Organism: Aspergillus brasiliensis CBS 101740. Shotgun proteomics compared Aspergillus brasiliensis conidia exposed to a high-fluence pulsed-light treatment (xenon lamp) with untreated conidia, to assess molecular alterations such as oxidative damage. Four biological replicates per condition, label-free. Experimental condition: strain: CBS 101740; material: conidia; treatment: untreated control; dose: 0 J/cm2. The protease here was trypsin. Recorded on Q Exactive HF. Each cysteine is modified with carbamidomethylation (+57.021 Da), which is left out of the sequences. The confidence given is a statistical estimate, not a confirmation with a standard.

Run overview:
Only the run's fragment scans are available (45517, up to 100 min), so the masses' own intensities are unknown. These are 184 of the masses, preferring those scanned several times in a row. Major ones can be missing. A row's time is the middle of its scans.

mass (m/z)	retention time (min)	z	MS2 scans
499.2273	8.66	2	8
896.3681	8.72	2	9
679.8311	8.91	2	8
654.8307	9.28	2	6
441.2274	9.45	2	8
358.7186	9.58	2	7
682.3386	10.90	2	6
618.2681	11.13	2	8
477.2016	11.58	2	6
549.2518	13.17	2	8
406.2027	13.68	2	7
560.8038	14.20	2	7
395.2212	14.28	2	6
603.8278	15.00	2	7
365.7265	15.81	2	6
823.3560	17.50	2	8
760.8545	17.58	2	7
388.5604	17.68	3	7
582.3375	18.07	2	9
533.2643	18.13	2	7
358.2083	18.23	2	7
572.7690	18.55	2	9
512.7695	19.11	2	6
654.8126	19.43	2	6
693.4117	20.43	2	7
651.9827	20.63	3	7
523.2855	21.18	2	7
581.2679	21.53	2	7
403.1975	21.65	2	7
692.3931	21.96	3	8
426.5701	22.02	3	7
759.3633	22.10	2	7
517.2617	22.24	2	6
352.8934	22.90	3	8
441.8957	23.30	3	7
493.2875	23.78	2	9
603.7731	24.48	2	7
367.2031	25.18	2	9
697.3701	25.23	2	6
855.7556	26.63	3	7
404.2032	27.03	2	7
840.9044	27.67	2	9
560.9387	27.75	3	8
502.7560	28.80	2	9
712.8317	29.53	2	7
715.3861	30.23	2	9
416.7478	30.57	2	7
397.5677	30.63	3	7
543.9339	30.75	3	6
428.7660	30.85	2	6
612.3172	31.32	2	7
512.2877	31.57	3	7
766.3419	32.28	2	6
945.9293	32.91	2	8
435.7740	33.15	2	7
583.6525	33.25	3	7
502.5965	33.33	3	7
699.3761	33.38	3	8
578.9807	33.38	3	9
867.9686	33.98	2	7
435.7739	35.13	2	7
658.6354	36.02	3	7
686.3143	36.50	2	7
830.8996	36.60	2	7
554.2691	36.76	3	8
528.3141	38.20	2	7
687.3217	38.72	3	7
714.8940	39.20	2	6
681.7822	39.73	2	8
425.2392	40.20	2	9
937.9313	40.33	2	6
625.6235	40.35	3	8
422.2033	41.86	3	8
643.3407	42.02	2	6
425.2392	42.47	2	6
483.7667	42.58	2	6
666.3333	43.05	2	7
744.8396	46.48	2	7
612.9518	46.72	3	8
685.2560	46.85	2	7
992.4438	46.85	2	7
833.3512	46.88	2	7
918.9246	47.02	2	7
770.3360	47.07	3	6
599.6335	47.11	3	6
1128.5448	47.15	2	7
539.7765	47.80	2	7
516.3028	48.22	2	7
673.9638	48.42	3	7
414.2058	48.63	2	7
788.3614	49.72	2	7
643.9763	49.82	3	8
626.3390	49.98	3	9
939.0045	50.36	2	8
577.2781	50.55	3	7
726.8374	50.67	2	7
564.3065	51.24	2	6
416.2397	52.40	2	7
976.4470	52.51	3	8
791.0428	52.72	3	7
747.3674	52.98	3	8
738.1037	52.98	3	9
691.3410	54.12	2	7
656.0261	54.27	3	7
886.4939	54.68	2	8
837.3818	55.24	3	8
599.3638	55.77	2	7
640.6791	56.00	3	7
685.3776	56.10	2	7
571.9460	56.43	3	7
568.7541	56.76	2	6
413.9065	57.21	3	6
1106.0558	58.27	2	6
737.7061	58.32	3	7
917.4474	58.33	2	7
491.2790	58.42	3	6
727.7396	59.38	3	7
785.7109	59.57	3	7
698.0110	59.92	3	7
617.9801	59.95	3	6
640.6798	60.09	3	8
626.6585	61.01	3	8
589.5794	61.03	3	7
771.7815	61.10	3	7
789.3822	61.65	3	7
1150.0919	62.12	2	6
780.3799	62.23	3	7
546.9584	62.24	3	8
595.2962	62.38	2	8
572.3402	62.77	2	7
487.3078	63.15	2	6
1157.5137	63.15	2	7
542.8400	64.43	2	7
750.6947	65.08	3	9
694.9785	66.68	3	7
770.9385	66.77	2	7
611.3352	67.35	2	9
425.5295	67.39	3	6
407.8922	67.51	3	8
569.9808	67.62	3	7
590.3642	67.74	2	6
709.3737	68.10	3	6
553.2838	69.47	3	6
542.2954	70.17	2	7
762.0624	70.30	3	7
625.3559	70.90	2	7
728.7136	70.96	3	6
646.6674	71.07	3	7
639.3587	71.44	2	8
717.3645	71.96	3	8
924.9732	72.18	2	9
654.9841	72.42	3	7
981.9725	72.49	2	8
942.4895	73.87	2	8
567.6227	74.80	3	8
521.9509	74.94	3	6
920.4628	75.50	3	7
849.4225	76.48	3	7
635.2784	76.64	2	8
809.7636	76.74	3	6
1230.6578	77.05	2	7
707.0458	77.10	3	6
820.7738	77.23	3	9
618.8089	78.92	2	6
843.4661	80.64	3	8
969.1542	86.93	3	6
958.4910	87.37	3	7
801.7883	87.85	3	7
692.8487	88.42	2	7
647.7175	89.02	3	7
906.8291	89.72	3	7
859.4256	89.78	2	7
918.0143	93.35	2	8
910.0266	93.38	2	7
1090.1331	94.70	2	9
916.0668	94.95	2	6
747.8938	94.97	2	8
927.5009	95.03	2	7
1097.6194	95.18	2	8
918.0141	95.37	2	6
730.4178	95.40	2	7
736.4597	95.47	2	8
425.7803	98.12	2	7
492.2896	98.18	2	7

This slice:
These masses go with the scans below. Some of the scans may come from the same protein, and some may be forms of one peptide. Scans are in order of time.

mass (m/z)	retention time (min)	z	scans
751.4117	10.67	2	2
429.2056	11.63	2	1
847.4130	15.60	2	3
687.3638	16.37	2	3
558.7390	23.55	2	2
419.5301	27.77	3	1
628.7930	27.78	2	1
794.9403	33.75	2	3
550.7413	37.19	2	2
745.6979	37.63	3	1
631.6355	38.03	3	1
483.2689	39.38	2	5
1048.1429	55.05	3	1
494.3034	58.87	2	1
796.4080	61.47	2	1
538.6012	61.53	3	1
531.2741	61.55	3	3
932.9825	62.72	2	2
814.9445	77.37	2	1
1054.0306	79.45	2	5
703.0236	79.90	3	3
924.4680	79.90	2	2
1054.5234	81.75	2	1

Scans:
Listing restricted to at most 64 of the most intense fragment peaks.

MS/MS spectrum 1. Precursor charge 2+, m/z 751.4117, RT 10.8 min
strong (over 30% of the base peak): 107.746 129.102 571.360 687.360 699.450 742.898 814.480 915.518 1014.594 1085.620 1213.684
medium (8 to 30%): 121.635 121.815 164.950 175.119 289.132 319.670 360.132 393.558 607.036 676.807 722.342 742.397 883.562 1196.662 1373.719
Identified fragments:
- y(1)+, 175.119
- b(2)+, 289.132
- CQA internal, 360.132
- y(5)+, 571.360
- y(12)++, 687.360
- y(6)+, 699.450
- precursor-H2O++, 742.397
- precursor-NH3++, 742.898
- y(7)+, 814.480
- y(8)+, 915.518
- y(9)+, 1014.594
- y(10)+, 1085.620
- y(11)-NH3+, 1196.662
- y(11)+, 1213.684
- y(12)+, 1373.719
Potential peptides:
  KCQAVTDKPSVIR 0.99

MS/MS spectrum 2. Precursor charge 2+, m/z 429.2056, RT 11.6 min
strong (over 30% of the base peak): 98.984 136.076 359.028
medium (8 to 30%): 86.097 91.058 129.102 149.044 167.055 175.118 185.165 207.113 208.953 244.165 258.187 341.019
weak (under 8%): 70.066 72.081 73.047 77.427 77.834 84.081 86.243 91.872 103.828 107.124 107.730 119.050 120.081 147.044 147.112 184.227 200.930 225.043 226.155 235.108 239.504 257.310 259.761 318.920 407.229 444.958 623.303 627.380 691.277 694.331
Identified fragments:
- imm. P, 70.066
- imm. K-NH3, 84.081
- y(1)-H2O+, 129.102
- imm. Y, 136.076
- y(1)+, 147.112
- a(2)+, 207.113
- y(2)-H2O+, 226.155
- b(2)+, 235.108
- y(2)+, 244.165
- y(3)+, 407.229
- y(5)+, 623.303
Potential peptides:
  YASEYPK 0.98

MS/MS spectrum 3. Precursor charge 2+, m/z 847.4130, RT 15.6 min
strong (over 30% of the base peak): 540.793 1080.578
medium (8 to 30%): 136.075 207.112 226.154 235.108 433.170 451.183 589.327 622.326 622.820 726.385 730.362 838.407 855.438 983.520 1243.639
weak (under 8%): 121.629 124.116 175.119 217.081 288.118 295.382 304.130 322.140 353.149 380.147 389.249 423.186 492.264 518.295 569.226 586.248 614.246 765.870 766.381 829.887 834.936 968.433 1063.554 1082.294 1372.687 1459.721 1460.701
Relative to scan 2, this peptide measures about 836.41 Da heavier. Shared peaks include that scan's b(2)+. Shifted by that mass: scan 2's y(1)+ to 983.520 (y(8)+ here), y(2)+ to 1080.578 (y(9)+ here), y(3)+ to 1243.639 (y(10)+ here), y(5)+ to 1459.721 (y(12)+ here).
Identified fragments:
- imm. Y, 136.075
- y(1)+, 175.119
- a(2)+, 207.112
- SE internal, 217.081
- PK internal, 226.154
- b(2)+, 235.108
- ASE internal, 288.118
- b(3)-H2O+, 304.130
- b(3)+, 322.140
- SEY internal, 380.147
- y(3)+, 389.249
- a(4)+, 423.186
- b(4)-H2O+, 433.170
- b(4)+, 451.183
- y(8)++, 492.264
- y(4)+, 518.295
- y(9)++, 540.793
- a(5)+, 586.248
- y(5)+, 589.327
- b(5)+, 614.246
- y(10)++, 622.326
- y(6)+, 726.385
- y(12)++, 730.362
- y(13)++, 765.870
- precursor-H2O++, 838.407
- y(7)+, 855.438
- b(8)+, 968.433
- y(8)+, 983.520
- y(9)-NH3+, 1063.554
- y(9)+, 1080.578
- y(10)+, 1243.639
- y(11)+, 1372.687
- y(12)+, 1459.721
Potential peptides:
  YASEYPKEHAELTR 0.99

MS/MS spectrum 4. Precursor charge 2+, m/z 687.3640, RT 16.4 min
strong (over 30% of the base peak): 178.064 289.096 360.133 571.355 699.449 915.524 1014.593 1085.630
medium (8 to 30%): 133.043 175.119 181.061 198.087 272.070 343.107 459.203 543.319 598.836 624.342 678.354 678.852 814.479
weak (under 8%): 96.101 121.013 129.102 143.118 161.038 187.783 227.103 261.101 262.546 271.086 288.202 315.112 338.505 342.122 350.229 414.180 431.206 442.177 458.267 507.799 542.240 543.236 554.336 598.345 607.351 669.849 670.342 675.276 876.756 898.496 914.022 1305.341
Compared with scan 1, this peptide measures about 128.10 Da lighter. The peaks in common include scan 1's y(1)+, y(5)+, y(6)+, y(7)+, y(8)+, y(9)+ and y(10)+.
Identified fragments:
- a(1)+, 133.043
- y(1)+, 175.119
- a(2)+, 261.101
- b(2)-H2O+, 271.086
- b(2)-NH3+, 272.070
- y(2)+, 288.202
- b(2)+, 289.096
- b(3)-H2O+, 342.122
- b(3)-NH3+, 343.107
- y(6)++, 350.229
- b(3)+, 360.133
- a(4)+, 431.206
- b(4)-NH3+, 442.177
- y(8)++, 458.267
- b(4)+, 459.203
- y(9)++, 507.799
- b(5)-H2O+, 542.240
- y(10)++, 543.319
- y(5)+, 571.355
- y(11)-H2O++, 598.345
- y(11)-NH3++, 598.836
- y(11)++, 607.351
- b(6)+, 675.276
- precursor-H2O++, 678.354
- precursor-NH3++, 678.852
- y(6)+, 699.449
- y(7)+, 814.479
- y(8)-NH3+, 898.496
- y(8)+, 915.524
- y(9)+, 1014.593
- y(10)+, 1085.630
Potential peptides:
  CQAVTDKPSVIR 0.99

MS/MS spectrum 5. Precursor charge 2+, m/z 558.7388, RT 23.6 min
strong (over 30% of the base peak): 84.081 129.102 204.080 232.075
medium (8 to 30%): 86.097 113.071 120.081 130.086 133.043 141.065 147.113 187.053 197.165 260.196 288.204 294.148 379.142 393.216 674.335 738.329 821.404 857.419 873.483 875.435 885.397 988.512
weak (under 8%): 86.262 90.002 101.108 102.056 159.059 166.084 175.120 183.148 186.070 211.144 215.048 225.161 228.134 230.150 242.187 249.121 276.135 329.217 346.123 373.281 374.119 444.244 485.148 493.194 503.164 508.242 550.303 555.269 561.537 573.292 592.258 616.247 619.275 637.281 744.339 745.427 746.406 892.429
Identified fragments:
- imm. K-NH3, 84.081
- imm. K, 101.108
- imm. F, 120.081
- y(1)-H2O+, 129.102
- y(1)-NH3+, 130.086
- a(1)+, 133.043
- y(1)+, 147.113
- a(2)+, 204.080
- y(2)-CH4SO+, 230.150
- b(2)+, 232.075
- FT internal, 249.121
- y(2)-H2O+, 276.135
- y(2)+, 294.148
- y(3)-CH4SO+, 329.217
- TED internal, 346.123
- b(3)+, 379.142
- y(3)+, 393.216
- y(4)-CH4SO+, 444.244
- FTED internal, 493.194
- y(4)+, 508.242
- y(5)-H2O+, 619.275
- y(5)+, 637.281
- y(6)-CH4SO+, 674.335
- y(6)+, 738.329
- y(7)-CH4SO+, 821.404
- y(7)+, 885.397
Potential peptides:
  CAFTEDVM(ox)K 0.99
Probable co-eluting peptide: KIEDEEILK/2 at m/z 558.81, with b(2)+ 242.187, y(2)+ 260.196, y(3)+ 373.281, b(6)+ 744.339, b(7)+ 857.419, y(7)+ 875.435, y(8)+ 988.512

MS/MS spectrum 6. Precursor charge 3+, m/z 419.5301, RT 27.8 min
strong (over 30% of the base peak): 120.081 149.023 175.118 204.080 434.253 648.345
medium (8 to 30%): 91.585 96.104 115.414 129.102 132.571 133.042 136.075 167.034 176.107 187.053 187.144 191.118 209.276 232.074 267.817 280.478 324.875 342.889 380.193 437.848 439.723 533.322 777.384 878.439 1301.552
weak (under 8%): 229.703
Compared with scan 5, this peptide measures about 140.11 Da heavier. Recurring here: scan 5's b(2)+. Shifted by that mass: scan 5's y(2)+ to 434.253 (y(3)+ here), y(3)+ to 533.322 (y(4)+ here), y(4)+ to 648.345 (y(5)+ here), y(5)+ to 777.384 (y(6)+ here), y(6)+ to 878.439 (y(7)+ here).
Identified fragments:
- imm. F, 120.081
- a(1)+, 133.042
- y(1)+, 175.118
- a(2)+, 204.080
- b(2)+, 232.074
- y(6)-H2O++, 380.193
- y(3)+, 434.253
- y(7)++, 439.723
- y(4)+, 533.322
- y(5)+, 648.345
- y(6)+, 777.384
- y(7)+, 878.439
Potential peptides:
  CAFTEDVMKR 0.99

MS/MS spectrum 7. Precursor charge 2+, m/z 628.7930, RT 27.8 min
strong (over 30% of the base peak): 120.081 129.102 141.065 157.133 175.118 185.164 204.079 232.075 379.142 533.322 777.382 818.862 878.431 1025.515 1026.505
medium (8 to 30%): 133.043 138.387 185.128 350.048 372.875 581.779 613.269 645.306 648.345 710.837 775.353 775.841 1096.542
The same neutral mass as scan 6, in a different charge state and at about the same time. Shared peaks include scan 6's b(2)+, y(1)+, y(4)+, y(5)+, y(6)+ and y(7)+.
Identified fragments:
- imm. F, 120.081
- a(1)+, 133.043
- y(1)+, 175.118
- a(2)+, 204.079
- b(2)+, 232.075
- b(3)+, 379.142
- y(4)+, 533.322
- y(5)+, 648.345
- y(6)+, 777.382
- y(7)+, 878.431
- y(8)+, 1025.515
- y(9)+, 1096.542
Potential peptides:
  CAFTEDVMKR 0.99

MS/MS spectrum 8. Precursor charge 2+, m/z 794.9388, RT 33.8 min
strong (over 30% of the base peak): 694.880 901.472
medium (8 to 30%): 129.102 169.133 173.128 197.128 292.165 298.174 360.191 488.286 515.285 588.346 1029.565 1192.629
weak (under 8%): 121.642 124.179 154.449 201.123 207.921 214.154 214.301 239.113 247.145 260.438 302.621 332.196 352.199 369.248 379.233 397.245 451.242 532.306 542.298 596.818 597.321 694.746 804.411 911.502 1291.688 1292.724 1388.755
Identified fragments:
- PV-CO internal, 169.133
- a(2)+, 173.128
- PV internal, 197.128
- b(2)+, 201.123
- YK internal, 292.165
- b(3)+, 298.174
- PVY internal, 360.191
- a(4)+, 369.248
- b(4)-H2O+, 379.233
- b(4)+, 397.245
- y(9)++, 451.242
- PVYK internal, 488.286
- y(10)++, 515.285
- b(5)-H2O+, 542.298
- y(6)+, 588.346
- y(11)++, 596.818
- y(11)++ isotope, 597.321
- y(13)++, 694.880
- y(8)+, 804.411
- y(9)+, 901.472
- y(10)+, 1029.565
- y(11)+, 1192.629
- y(12)+, 1291.688
- y(13)+, 1388.755
Potential peptides:
  SLPVYKPTDAAVATR 0.99

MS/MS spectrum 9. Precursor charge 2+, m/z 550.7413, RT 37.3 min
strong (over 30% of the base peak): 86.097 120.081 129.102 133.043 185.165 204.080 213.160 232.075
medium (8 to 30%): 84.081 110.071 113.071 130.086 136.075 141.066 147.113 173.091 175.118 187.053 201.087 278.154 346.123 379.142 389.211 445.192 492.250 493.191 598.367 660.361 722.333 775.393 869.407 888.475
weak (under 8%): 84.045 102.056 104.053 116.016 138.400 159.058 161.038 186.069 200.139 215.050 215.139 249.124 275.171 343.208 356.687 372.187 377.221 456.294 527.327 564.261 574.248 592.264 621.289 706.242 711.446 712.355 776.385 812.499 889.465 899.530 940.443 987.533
Against scan 5, the neutral mass is about 15.99 Da lighter. The peaks in common include that scan's b(2)+, b(3)+ and y(1)+. Shifted by that mass: scan 5's y(2)+ to 278.154, y(3)+ to 377.221, y(4)+ to 492.250, y(5)+ to 621.289, y(6)+ to 722.333.
Identified fragments:
- imm. E-H2O, 84.045
- imm. K-NH3, 84.081
- imm. E, 102.056
- imm. M, 104.053
- imm. F, 120.081
- y(1)-H2O+, 129.102
- y(1)-NH3+, 130.086
- a(1)+, 133.043
- y(1)+, 147.113
- a(2)+, 204.080
- b(2)+, 232.075
- y(2)+, 278.154
- TED internal, 346.123
- y(3)+, 377.221
- b(3)+, 379.142
- TEDV internal, 445.192
- y(4)+, 492.250
- FTED internal, 493.191
- y(5)+, 621.289
- b(6)-H2O+, 706.242
- y(6)+, 722.333
- y(7)+, 869.407
- y(8)+, 940.443
Potential peptides:
  CAFTEDVMK 0.99

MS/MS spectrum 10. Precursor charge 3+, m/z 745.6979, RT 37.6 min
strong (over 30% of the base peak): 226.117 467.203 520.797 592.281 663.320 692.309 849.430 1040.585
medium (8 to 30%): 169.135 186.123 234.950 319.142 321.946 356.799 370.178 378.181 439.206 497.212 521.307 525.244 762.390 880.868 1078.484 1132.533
Identified fragments:
- PGA internal, 226.117
- a(5)+, 439.206
- b(5)+, 467.203
- b(11)++, 497.212
- y(9)++, 520.797
- y(4)+, 521.307
- b(8)+, 692.309
- y(9)+, 1040.585
Potential peptides:
  ANSGHPGAPM(ox)GMAPVSHVLFNK 0.40
  ANSGHPGAPMGM(ox)APVSHVLFNK 0.15
  anything else 0.45

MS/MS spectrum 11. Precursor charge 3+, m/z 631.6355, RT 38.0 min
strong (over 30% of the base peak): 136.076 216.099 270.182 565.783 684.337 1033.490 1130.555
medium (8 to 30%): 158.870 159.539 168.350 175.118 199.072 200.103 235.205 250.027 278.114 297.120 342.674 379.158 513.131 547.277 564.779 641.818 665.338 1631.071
Identified fragments:
- imm. Y, 136.076
- y(1)+, 175.118
- b(2)-NH3+, 199.072
- AGA internal, 200.103
- b(2)+, 216.099
- YN internal, 278.114
- y(6)++, 342.674
- b(3)+, 379.158
- y(5)+, 547.277
- y(10)++, 565.783
- y(13)++, 665.338
- y(6)+, 684.337
- y(9)+, 1033.490
- y(10)+, 1130.555
Potential peptides:
  SQYNAGAAPSYVHDVTGR 0.90

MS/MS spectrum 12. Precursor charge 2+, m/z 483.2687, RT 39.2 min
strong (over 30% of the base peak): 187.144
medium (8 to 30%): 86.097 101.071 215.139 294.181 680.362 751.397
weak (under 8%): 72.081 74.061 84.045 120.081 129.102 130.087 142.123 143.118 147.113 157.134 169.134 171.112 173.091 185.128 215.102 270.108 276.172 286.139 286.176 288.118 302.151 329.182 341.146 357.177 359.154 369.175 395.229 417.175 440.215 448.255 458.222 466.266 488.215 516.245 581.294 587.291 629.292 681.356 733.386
Identified fragments:
- imm. V, 72.081
- a(1)+, 74.061
- imm. L/I, 86.097
- imm. F, 120.081
- y(1)-H2O+, 129.102
- y(1)-NH3+, 130.087
- AV-CO internal, 143.118
- y(1)+, 147.113
- LA-CO internal, 157.134
- AV internal, 171.112
- AT internal, 173.091
- LA internal, 185.128
- a(2)+, 187.144
- VD internal, 215.102
- b(2)+, 215.139
- DAT-H2O internal, 270.108
- y(2)-H2O+, 276.172
- AVD internal, 286.139
- b(3)+, 286.176
- DAT internal, 288.118
- y(2)+, 294.181
- AVDA internal, 357.177
- y(3)+, 395.229
- y(4)-H2O+, 448.255
- y(4)+, 466.266
- y(5)+, 581.294
- y(6)+, 680.362
- y(7)-H2O+, 733.386
- y(7)+, 751.397
Potential peptides:
  TLAVDATFK 0.99

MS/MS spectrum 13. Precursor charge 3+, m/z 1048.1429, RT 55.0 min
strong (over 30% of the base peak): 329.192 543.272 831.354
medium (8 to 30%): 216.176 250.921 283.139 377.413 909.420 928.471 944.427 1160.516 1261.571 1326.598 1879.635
Identified fragments:
- APN internal, 283.139
- y(3)+, 329.192
- y(8)+, 831.354
- b(9)+, 928.471
- y(9)+, 944.427
- y(11)+, 1160.516
- y(12)+, 1261.571
- b(13)+, 1326.598
Potential peptides:
  GTNLKEGDIPDDAPNASWTTDIGSENDPGR 0.60
  anything else 0.40

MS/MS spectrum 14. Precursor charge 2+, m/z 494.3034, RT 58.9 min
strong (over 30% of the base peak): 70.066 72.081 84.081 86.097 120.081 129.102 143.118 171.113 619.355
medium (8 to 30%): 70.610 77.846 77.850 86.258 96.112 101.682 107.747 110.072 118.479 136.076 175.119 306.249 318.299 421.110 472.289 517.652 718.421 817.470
Identified fragments:
- imm. P, 70.066
- imm. V, 72.081
- imm. L/I, 86.097
- imm. F, 120.081
- a(2)+, 143.118
- b(2)+, 171.113
- y(1)+, 175.119
- y(4)+, 472.289
- y(5)+, 619.355
- y(6)+, 718.421
Potential peptides:
  VAVVFSLPR 0.99

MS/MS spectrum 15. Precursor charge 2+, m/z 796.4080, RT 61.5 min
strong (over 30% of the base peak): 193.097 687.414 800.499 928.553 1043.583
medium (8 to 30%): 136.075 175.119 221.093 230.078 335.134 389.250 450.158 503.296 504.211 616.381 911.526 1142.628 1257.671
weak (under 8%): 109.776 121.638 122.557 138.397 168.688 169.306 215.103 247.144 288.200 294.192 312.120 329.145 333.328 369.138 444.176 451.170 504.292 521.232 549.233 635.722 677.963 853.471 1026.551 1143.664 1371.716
Identified fragments:
- imm. Y, 136.075
- y(1)+, 175.119
- a(2)+, 193.097
- DV internal, 215.103
- b(2)+, 221.093
- ND internal, 230.078
- y(2)+, 288.200
- NDV internal, 329.145
- b(3)+, 335.134
- y(3)+, 389.250
- b(4)+, 450.158
- y(4)+, 503.296
- a(5)+, 521.232
- b(5)+, 549.233
- y(5)+, 616.381
- y(6)+, 687.414
- y(7)+, 800.499
- y(8)-NH3+, 911.526
- y(8)+, 928.553
- y(9)-NH3+, 1026.551
- y(9)+, 1043.583
- y(11)+, 1257.671
- y(12)+, 1371.716
Potential peptides:
  GYNDVDQLAINTIR 0.99

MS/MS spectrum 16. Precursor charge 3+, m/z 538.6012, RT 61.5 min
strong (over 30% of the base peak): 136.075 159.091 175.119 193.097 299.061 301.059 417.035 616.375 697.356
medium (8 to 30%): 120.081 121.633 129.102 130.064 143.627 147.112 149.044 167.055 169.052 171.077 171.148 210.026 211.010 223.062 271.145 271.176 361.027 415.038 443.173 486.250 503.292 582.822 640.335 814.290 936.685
Against scan 15, the neutral mass is about 21.98 Da heavier. Shared peaks include that scan's y(1)+, y(4)+ and y(5)+.
Identified fragments:
- imm. Y, 136.075
- y(1)+, 175.119
- a(2)+, 193.097
- y(2)-NH3+, 271.176
- y(4)+, 503.292
- y(10)++, 582.822
- y(5)+, 616.375
- y(11)++, 640.335
- y(12)++, 697.356
- b(7)+, 814.290
Potential peptides:
  GYNDVDQLAINTIR with a sodium ion in place of a proton (+21.982 Da); the site is not settled 0.90

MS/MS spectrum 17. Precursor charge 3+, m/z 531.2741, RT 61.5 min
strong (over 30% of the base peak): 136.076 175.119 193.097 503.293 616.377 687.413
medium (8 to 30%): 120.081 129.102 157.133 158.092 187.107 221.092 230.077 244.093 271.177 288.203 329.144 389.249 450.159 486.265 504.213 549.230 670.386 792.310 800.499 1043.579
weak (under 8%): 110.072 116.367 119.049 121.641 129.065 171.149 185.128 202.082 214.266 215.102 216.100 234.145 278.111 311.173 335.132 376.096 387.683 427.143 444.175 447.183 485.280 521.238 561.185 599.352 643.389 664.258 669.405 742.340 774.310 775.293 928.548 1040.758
Same neutral mass as scan 15, at another charge and at about the same time. Shared peaks include that scan's y(2)+, y(3)+, y(4)+, y(5)+, y(6)+, y(7)+, y(8)+ and y(9)+.
Identified fragments:
- imm. Y, 136.076
- LA-CO internal, 157.133
- y(1)-NH3+, 158.092
- y(1)+, 175.119
- LA internal, 185.128
- DV-CO internal, 187.107
- a(2)+, 193.097
- ND-CO internal, 202.082
- DV internal, 215.102
- b(2)+, 221.092
- ND internal, 230.077
- DQ internal, 244.093
- y(2)-NH3+, 271.177
- YN internal, 278.111
- y(2)+, 288.203
- NDV internal, 329.144
- b(3)+, 335.132
- y(3)+, 389.249
- b(4)+, 450.159
- y(4)-H2O+, 485.280
- y(4)-NH3+, 486.265
- y(4)+, 503.293
- a(5)+, 521.238
- b(5)+, 549.230
- y(5)-NH3+, 599.352
- y(5)+, 616.377
- b(6)+, 664.258
- y(6)-H2O+, 669.405
- y(6)-NH3+, 670.386
- y(6)+, 687.413
- b(7)-H2O+, 774.310
- b(7)-NH3+, 775.293
- b(7)+, 792.310
- y(7)+, 800.499
- y(8)+, 928.548
- y(9)+, 1043.579
Potential peptides:
  GYNDVDQLAINTIR 0.99

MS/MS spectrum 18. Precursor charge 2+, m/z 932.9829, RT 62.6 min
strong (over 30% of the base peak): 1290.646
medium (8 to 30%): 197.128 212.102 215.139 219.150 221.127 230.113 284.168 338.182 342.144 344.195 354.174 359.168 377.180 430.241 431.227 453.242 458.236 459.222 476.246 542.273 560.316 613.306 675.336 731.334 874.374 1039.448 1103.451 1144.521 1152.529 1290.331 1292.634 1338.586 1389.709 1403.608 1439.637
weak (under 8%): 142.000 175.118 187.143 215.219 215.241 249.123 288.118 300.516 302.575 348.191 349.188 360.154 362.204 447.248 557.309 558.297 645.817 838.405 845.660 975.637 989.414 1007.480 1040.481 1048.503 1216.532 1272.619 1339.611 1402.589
Identified fragments:
- VP internal, 197.128
- b(2)-H2O+, 212.102
- TF-CO internal, 221.127
- b(2)+, 230.113
- TF internal, 249.123
- y(2)+, 284.168
- TFV internal, 348.191
- a(3)+, 349.188
- PQQ internal, 354.174
- b(3)-H2O+, 359.168
- b(3)-NH3+, 360.154
- b(3)+, 377.180
- VPQQ internal, 453.242
- b(4)-H2O+, 458.236
- b(4)-NH3+, 459.222
- b(4)+, 476.246
- b(5)-H2O+, 557.309
- b(5)-NH3+, 558.297
- y(4)+, 560.316
- y(10)++, 645.817
- y(5)+, 675.336
- PQQVYD internal, 731.334
- y(6)+, 838.405
- y(8)-NH3+, 1048.503
- y(10)-H2O+, 1272.619
- y(10)+, 1290.646
- y(11)+, 1389.709
Potential peptides:
  QTFVVPQQVYDLYHK 0.99

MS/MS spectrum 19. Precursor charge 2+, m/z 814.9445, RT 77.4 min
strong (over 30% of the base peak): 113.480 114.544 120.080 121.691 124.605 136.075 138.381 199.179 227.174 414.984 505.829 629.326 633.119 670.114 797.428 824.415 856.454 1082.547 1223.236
Identified fragments:
- imm. F, 120.080
- imm. Y, 136.075
- a(2)+, 199.179
- b(2)+, 227.174
- y(5)+, 629.326
- y(8)+, 856.454
- y(10)+, 1082.547
Potential peptides:
  ILVGYPEGAVTFSFK at M+1 0.85
  anything else 0.15

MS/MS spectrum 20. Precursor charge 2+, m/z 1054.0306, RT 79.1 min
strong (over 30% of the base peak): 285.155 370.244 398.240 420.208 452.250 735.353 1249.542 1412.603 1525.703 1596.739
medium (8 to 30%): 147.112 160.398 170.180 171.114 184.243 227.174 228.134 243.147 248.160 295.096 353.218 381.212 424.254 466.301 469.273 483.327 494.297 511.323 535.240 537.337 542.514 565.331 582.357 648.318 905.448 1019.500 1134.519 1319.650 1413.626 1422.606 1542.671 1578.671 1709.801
Identified fragments:
- y(1)+, 147.112
- b(2)+, 171.114
- LI internal, 227.174
- NL internal, 228.134
- y(2)+, 248.160
- b(3)+, 285.155
- a(4)+, 370.244
- b(4)-NH3+, 381.212
- b(4)+, 398.240
- y(4)+, 420.208
- a(5)+, 483.327
- b(5)-NH3+, 494.297
- b(5)+, 511.323
- y(5)+, 535.240
- b(6)-NH3+, 565.331
- b(6)+, 582.357
- y(6)+, 648.318
- y(7)+, 735.353
- y(9)+, 905.448
- y(10)+, 1019.500
- y(11)+, 1134.519
- y(12)+, 1249.542
- y(13)+, 1412.603
- y(14)+, 1525.703
- y(15)+, 1596.739
- y(16)+, 1709.801
Potential peptides:
  LGNLIAIYDDNGISIDGDTK 0.99

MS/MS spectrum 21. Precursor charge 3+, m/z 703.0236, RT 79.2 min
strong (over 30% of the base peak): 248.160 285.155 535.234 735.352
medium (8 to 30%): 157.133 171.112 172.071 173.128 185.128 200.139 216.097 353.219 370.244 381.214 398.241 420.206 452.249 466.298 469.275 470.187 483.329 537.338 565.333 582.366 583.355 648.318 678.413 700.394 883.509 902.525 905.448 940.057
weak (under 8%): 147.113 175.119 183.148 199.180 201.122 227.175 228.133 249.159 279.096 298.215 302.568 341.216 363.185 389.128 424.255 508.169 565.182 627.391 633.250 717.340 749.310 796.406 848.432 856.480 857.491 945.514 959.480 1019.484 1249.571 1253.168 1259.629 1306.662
The same neutral mass as scan 20, at another charge and at about the same time. The peaks in common include that scan's y(1)+, y(2)+, y(4)+, y(5)+, y(6)+, y(7)+, y(9)+ and y(10)+.
Identified fragments:
- y(1)+, 147.113
- IA-CO internal, 157.133
- b(2)+, 171.112
- GN internal, 172.071
- IS-CO internal, 173.128
- IA internal, 185.128
- LI-CO internal, 199.180
- NL-CO internal, 200.139
- IS internal, 201.122
- LI internal, 227.175
- NL internal, 228.133
- y(2)+, 248.160
- YD internal, 279.096
- b(3)+, 285.155
- NLI internal, 341.216
- y(3)+, 363.185
- a(4)+, 370.244
- b(4)-NH3+, 381.214
- DGDT internal, 389.128
- b(4)+, 398.241
- y(4)+, 420.206
- YDDN internal, 508.169
- y(5)+, 535.234
- b(6)-NH3+, 565.333
- b(6)+, 582.366
- y(6)+, 648.318
- b(7)-NH3+, 678.413
- y(7)-H2O+, 717.340
- y(7)+, 735.352
- y(8)+, 848.432
- y(9)+, 905.448
- y(10)+, 1019.484
- y(12)+, 1249.571
- b(12)+, 1259.629
Potential peptides:
  LGNLIAIYDDNGISIDGDTK 0.98

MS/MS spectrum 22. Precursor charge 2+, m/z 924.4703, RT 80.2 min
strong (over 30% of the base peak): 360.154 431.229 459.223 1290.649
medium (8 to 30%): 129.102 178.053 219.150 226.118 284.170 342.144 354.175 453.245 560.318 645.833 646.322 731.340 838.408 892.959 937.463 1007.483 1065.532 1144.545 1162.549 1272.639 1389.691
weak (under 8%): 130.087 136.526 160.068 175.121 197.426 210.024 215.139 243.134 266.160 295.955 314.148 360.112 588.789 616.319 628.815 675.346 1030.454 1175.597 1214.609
Against scan 18, this peptide measures about 17.03 Da lighter. The peaks in common include that scan's y(2)+, y(4)+, y(5)+, y(6)+ and y(10)+. Shifted by that mass: scan 18's b(3)+ to 360.154, b(4)+ to 459.223.
Identified fragments:
- y(1)-H2O+, 129.102
- y(1)-NH3+, 130.087
- PQ internal, 226.118
- y(2)-H2O+, 266.160
- y(2)+, 284.170
- b(3)-H2O+, 342.144
- PQQ internal, 354.175
- b(3)+, 360.154
- a(4)+, 431.229
- VPQQ internal, 453.245
- b(4)+, 459.223
- y(4)+, 560.318
- y(9)-NH3++, 588.789
- y(10)++, 645.833
- y(5)+, 675.346
- y(6)+, 838.408
- y(7)+, 937.463
- y(8)+, 1065.532
- y(9)-H2O+, 1175.597
- y(10)-H2O+, 1272.639
- y(10)+, 1290.649
Potential peptides:
  (pyro)-QTFVVPQQVYDLYHK 0.99

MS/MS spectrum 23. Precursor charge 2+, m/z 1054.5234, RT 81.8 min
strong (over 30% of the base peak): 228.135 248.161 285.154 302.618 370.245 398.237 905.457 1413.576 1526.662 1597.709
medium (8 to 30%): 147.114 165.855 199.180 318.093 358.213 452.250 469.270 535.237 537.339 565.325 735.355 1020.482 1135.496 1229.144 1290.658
Relative to scan 21, this peptide measures about 0.98 Da heavier. Recurring here: that scan's b(3)+, b(4)+, y(1)+, y(2)+, y(5)+, y(7)+ and y(9)+. Shifted by that mass: scan 21's y(10)+ to 1020.482.
Identified fragments:
- y(1)+, 147.114
- NL internal, 228.135
- y(2)+, 248.161
- b(3)+, 285.154
- a(4)+, 370.245
- b(4)+, 398.237
- y(5)+, 535.237
- b(6)-NH3+, 565.325
- y(7)+, 735.355
- y(9)+, 905.457
- y(10)+, 1020.482
- y(11)+, 1135.496
- y(13)+, 1413.576
- y(14)+, 1526.662
- y(15)+, 1597.709
Potential peptides:
  LGNLIAIYDDN(deam)GISIDGDTK 0.98

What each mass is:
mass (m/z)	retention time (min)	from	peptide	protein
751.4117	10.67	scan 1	KCQAVTDKPSVIR	Transketolase (A0A1L9UPI5)
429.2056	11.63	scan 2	YASEYPK	Transketolase (A0A1L9UPI5)
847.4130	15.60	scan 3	YASEYPKEHAELTR	Transketolase (A0A1L9UPI5)
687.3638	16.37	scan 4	CQAVTDKPSVIR	Transketolase (A0A1L9UPI5)
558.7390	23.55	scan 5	CAFTEDVM(ox)K	Transketolase (A0A1L9UPI5)
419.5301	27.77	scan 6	CAFTEDVMKR	Transketolase (A0A1L9UPI5)
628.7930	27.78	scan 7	CAFTEDVMKR	Transketolase (A0A1L9UPI5)
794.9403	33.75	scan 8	SLPVYKPTDAAVATR	Transketolase (A0A1L9UPI5)
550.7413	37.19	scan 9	CAFTEDVMK	Transketolase (A0A1L9UPI5)
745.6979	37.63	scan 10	ANSGHPGAPM(ox)GMAPVSHVLFNK (only a guess)	Transketolase (A0A1L9UPI5), if the peptide is right
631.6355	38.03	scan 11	SQYNAGAAPSYVHDVTGR	Uncharacterized protein (A0A1L9UPA3)
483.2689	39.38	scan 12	TLAVDATFK	Transketolase (A0A1L9UPI5)
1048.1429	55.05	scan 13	GTNLKEGDIPDDAPNASWTTDIGSENDPGR (uncertain)	Uncharacterized protein (A0A1L9UPA3), if the peptide is right
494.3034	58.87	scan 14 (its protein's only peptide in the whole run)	VAVVFSLPR	Lethal giant larvae (Lgl)-like C-terminal domain-containing protein (A0A1L9UWQ2) (rests on one peptide)
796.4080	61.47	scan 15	GYNDVDQLAINTIR	Transketolase (A0A1L9UPI5)
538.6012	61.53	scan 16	GYNDVDQLAINTIR with a sodium ion in place of a proton (+21.982 Da); the site is not settled	Transketolase (A0A1L9UPI5)
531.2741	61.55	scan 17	GYNDVDQLAINTIR	Transketolase (A0A1L9UPI5)
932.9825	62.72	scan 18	QTFVVPQQVYDLYHK	Transketolase (A0A1L9UPI5)
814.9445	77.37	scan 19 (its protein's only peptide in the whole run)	ILVGYPEGAVTFSFK at M+1	Lethal giant larvae (Lgl)-like C-terminal domain-containing protein (A0A1L9UWQ2) (rests on one peptide)
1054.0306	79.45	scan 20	LGNLIAIYDDNGISIDGDTK	Transketolase (A0A1L9UPI5)
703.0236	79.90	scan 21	LGNLIAIYDDNGISIDGDTK	Transketolase (A0A1L9UPI5)
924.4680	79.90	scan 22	(pyro)-QTFVVPQQVYDLYHK	Transketolase (A0A1L9UPI5)
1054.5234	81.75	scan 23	LGNLIAIYDDN(deam)GISIDGDTK	Transketolase (A0A1L9UPI5)

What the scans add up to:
- Scans 1, 2, 3, 4, 5, 6, 7, 8, 9, 12, 15, 16, 17, 18, 20, 21, 22 and 23: 11 peptides of Transketolase (ASPBRDRAFT_194499, A0A1L9UPI5). These scans cover residues 2-24, 178-207, 234-246, 286-300, 319-332 and 345-359 of its 684 residues. Scan 10 may belong here too.
- Scans 14 and 19: 2 peptides of Lethal giant larvae (Lgl)-like C-terminal domain-containing protein (ASPBRDRAFT_192307, A0A1L9UWQ2). These scans cover residues 73-81 and 189-203 of its 994 residues.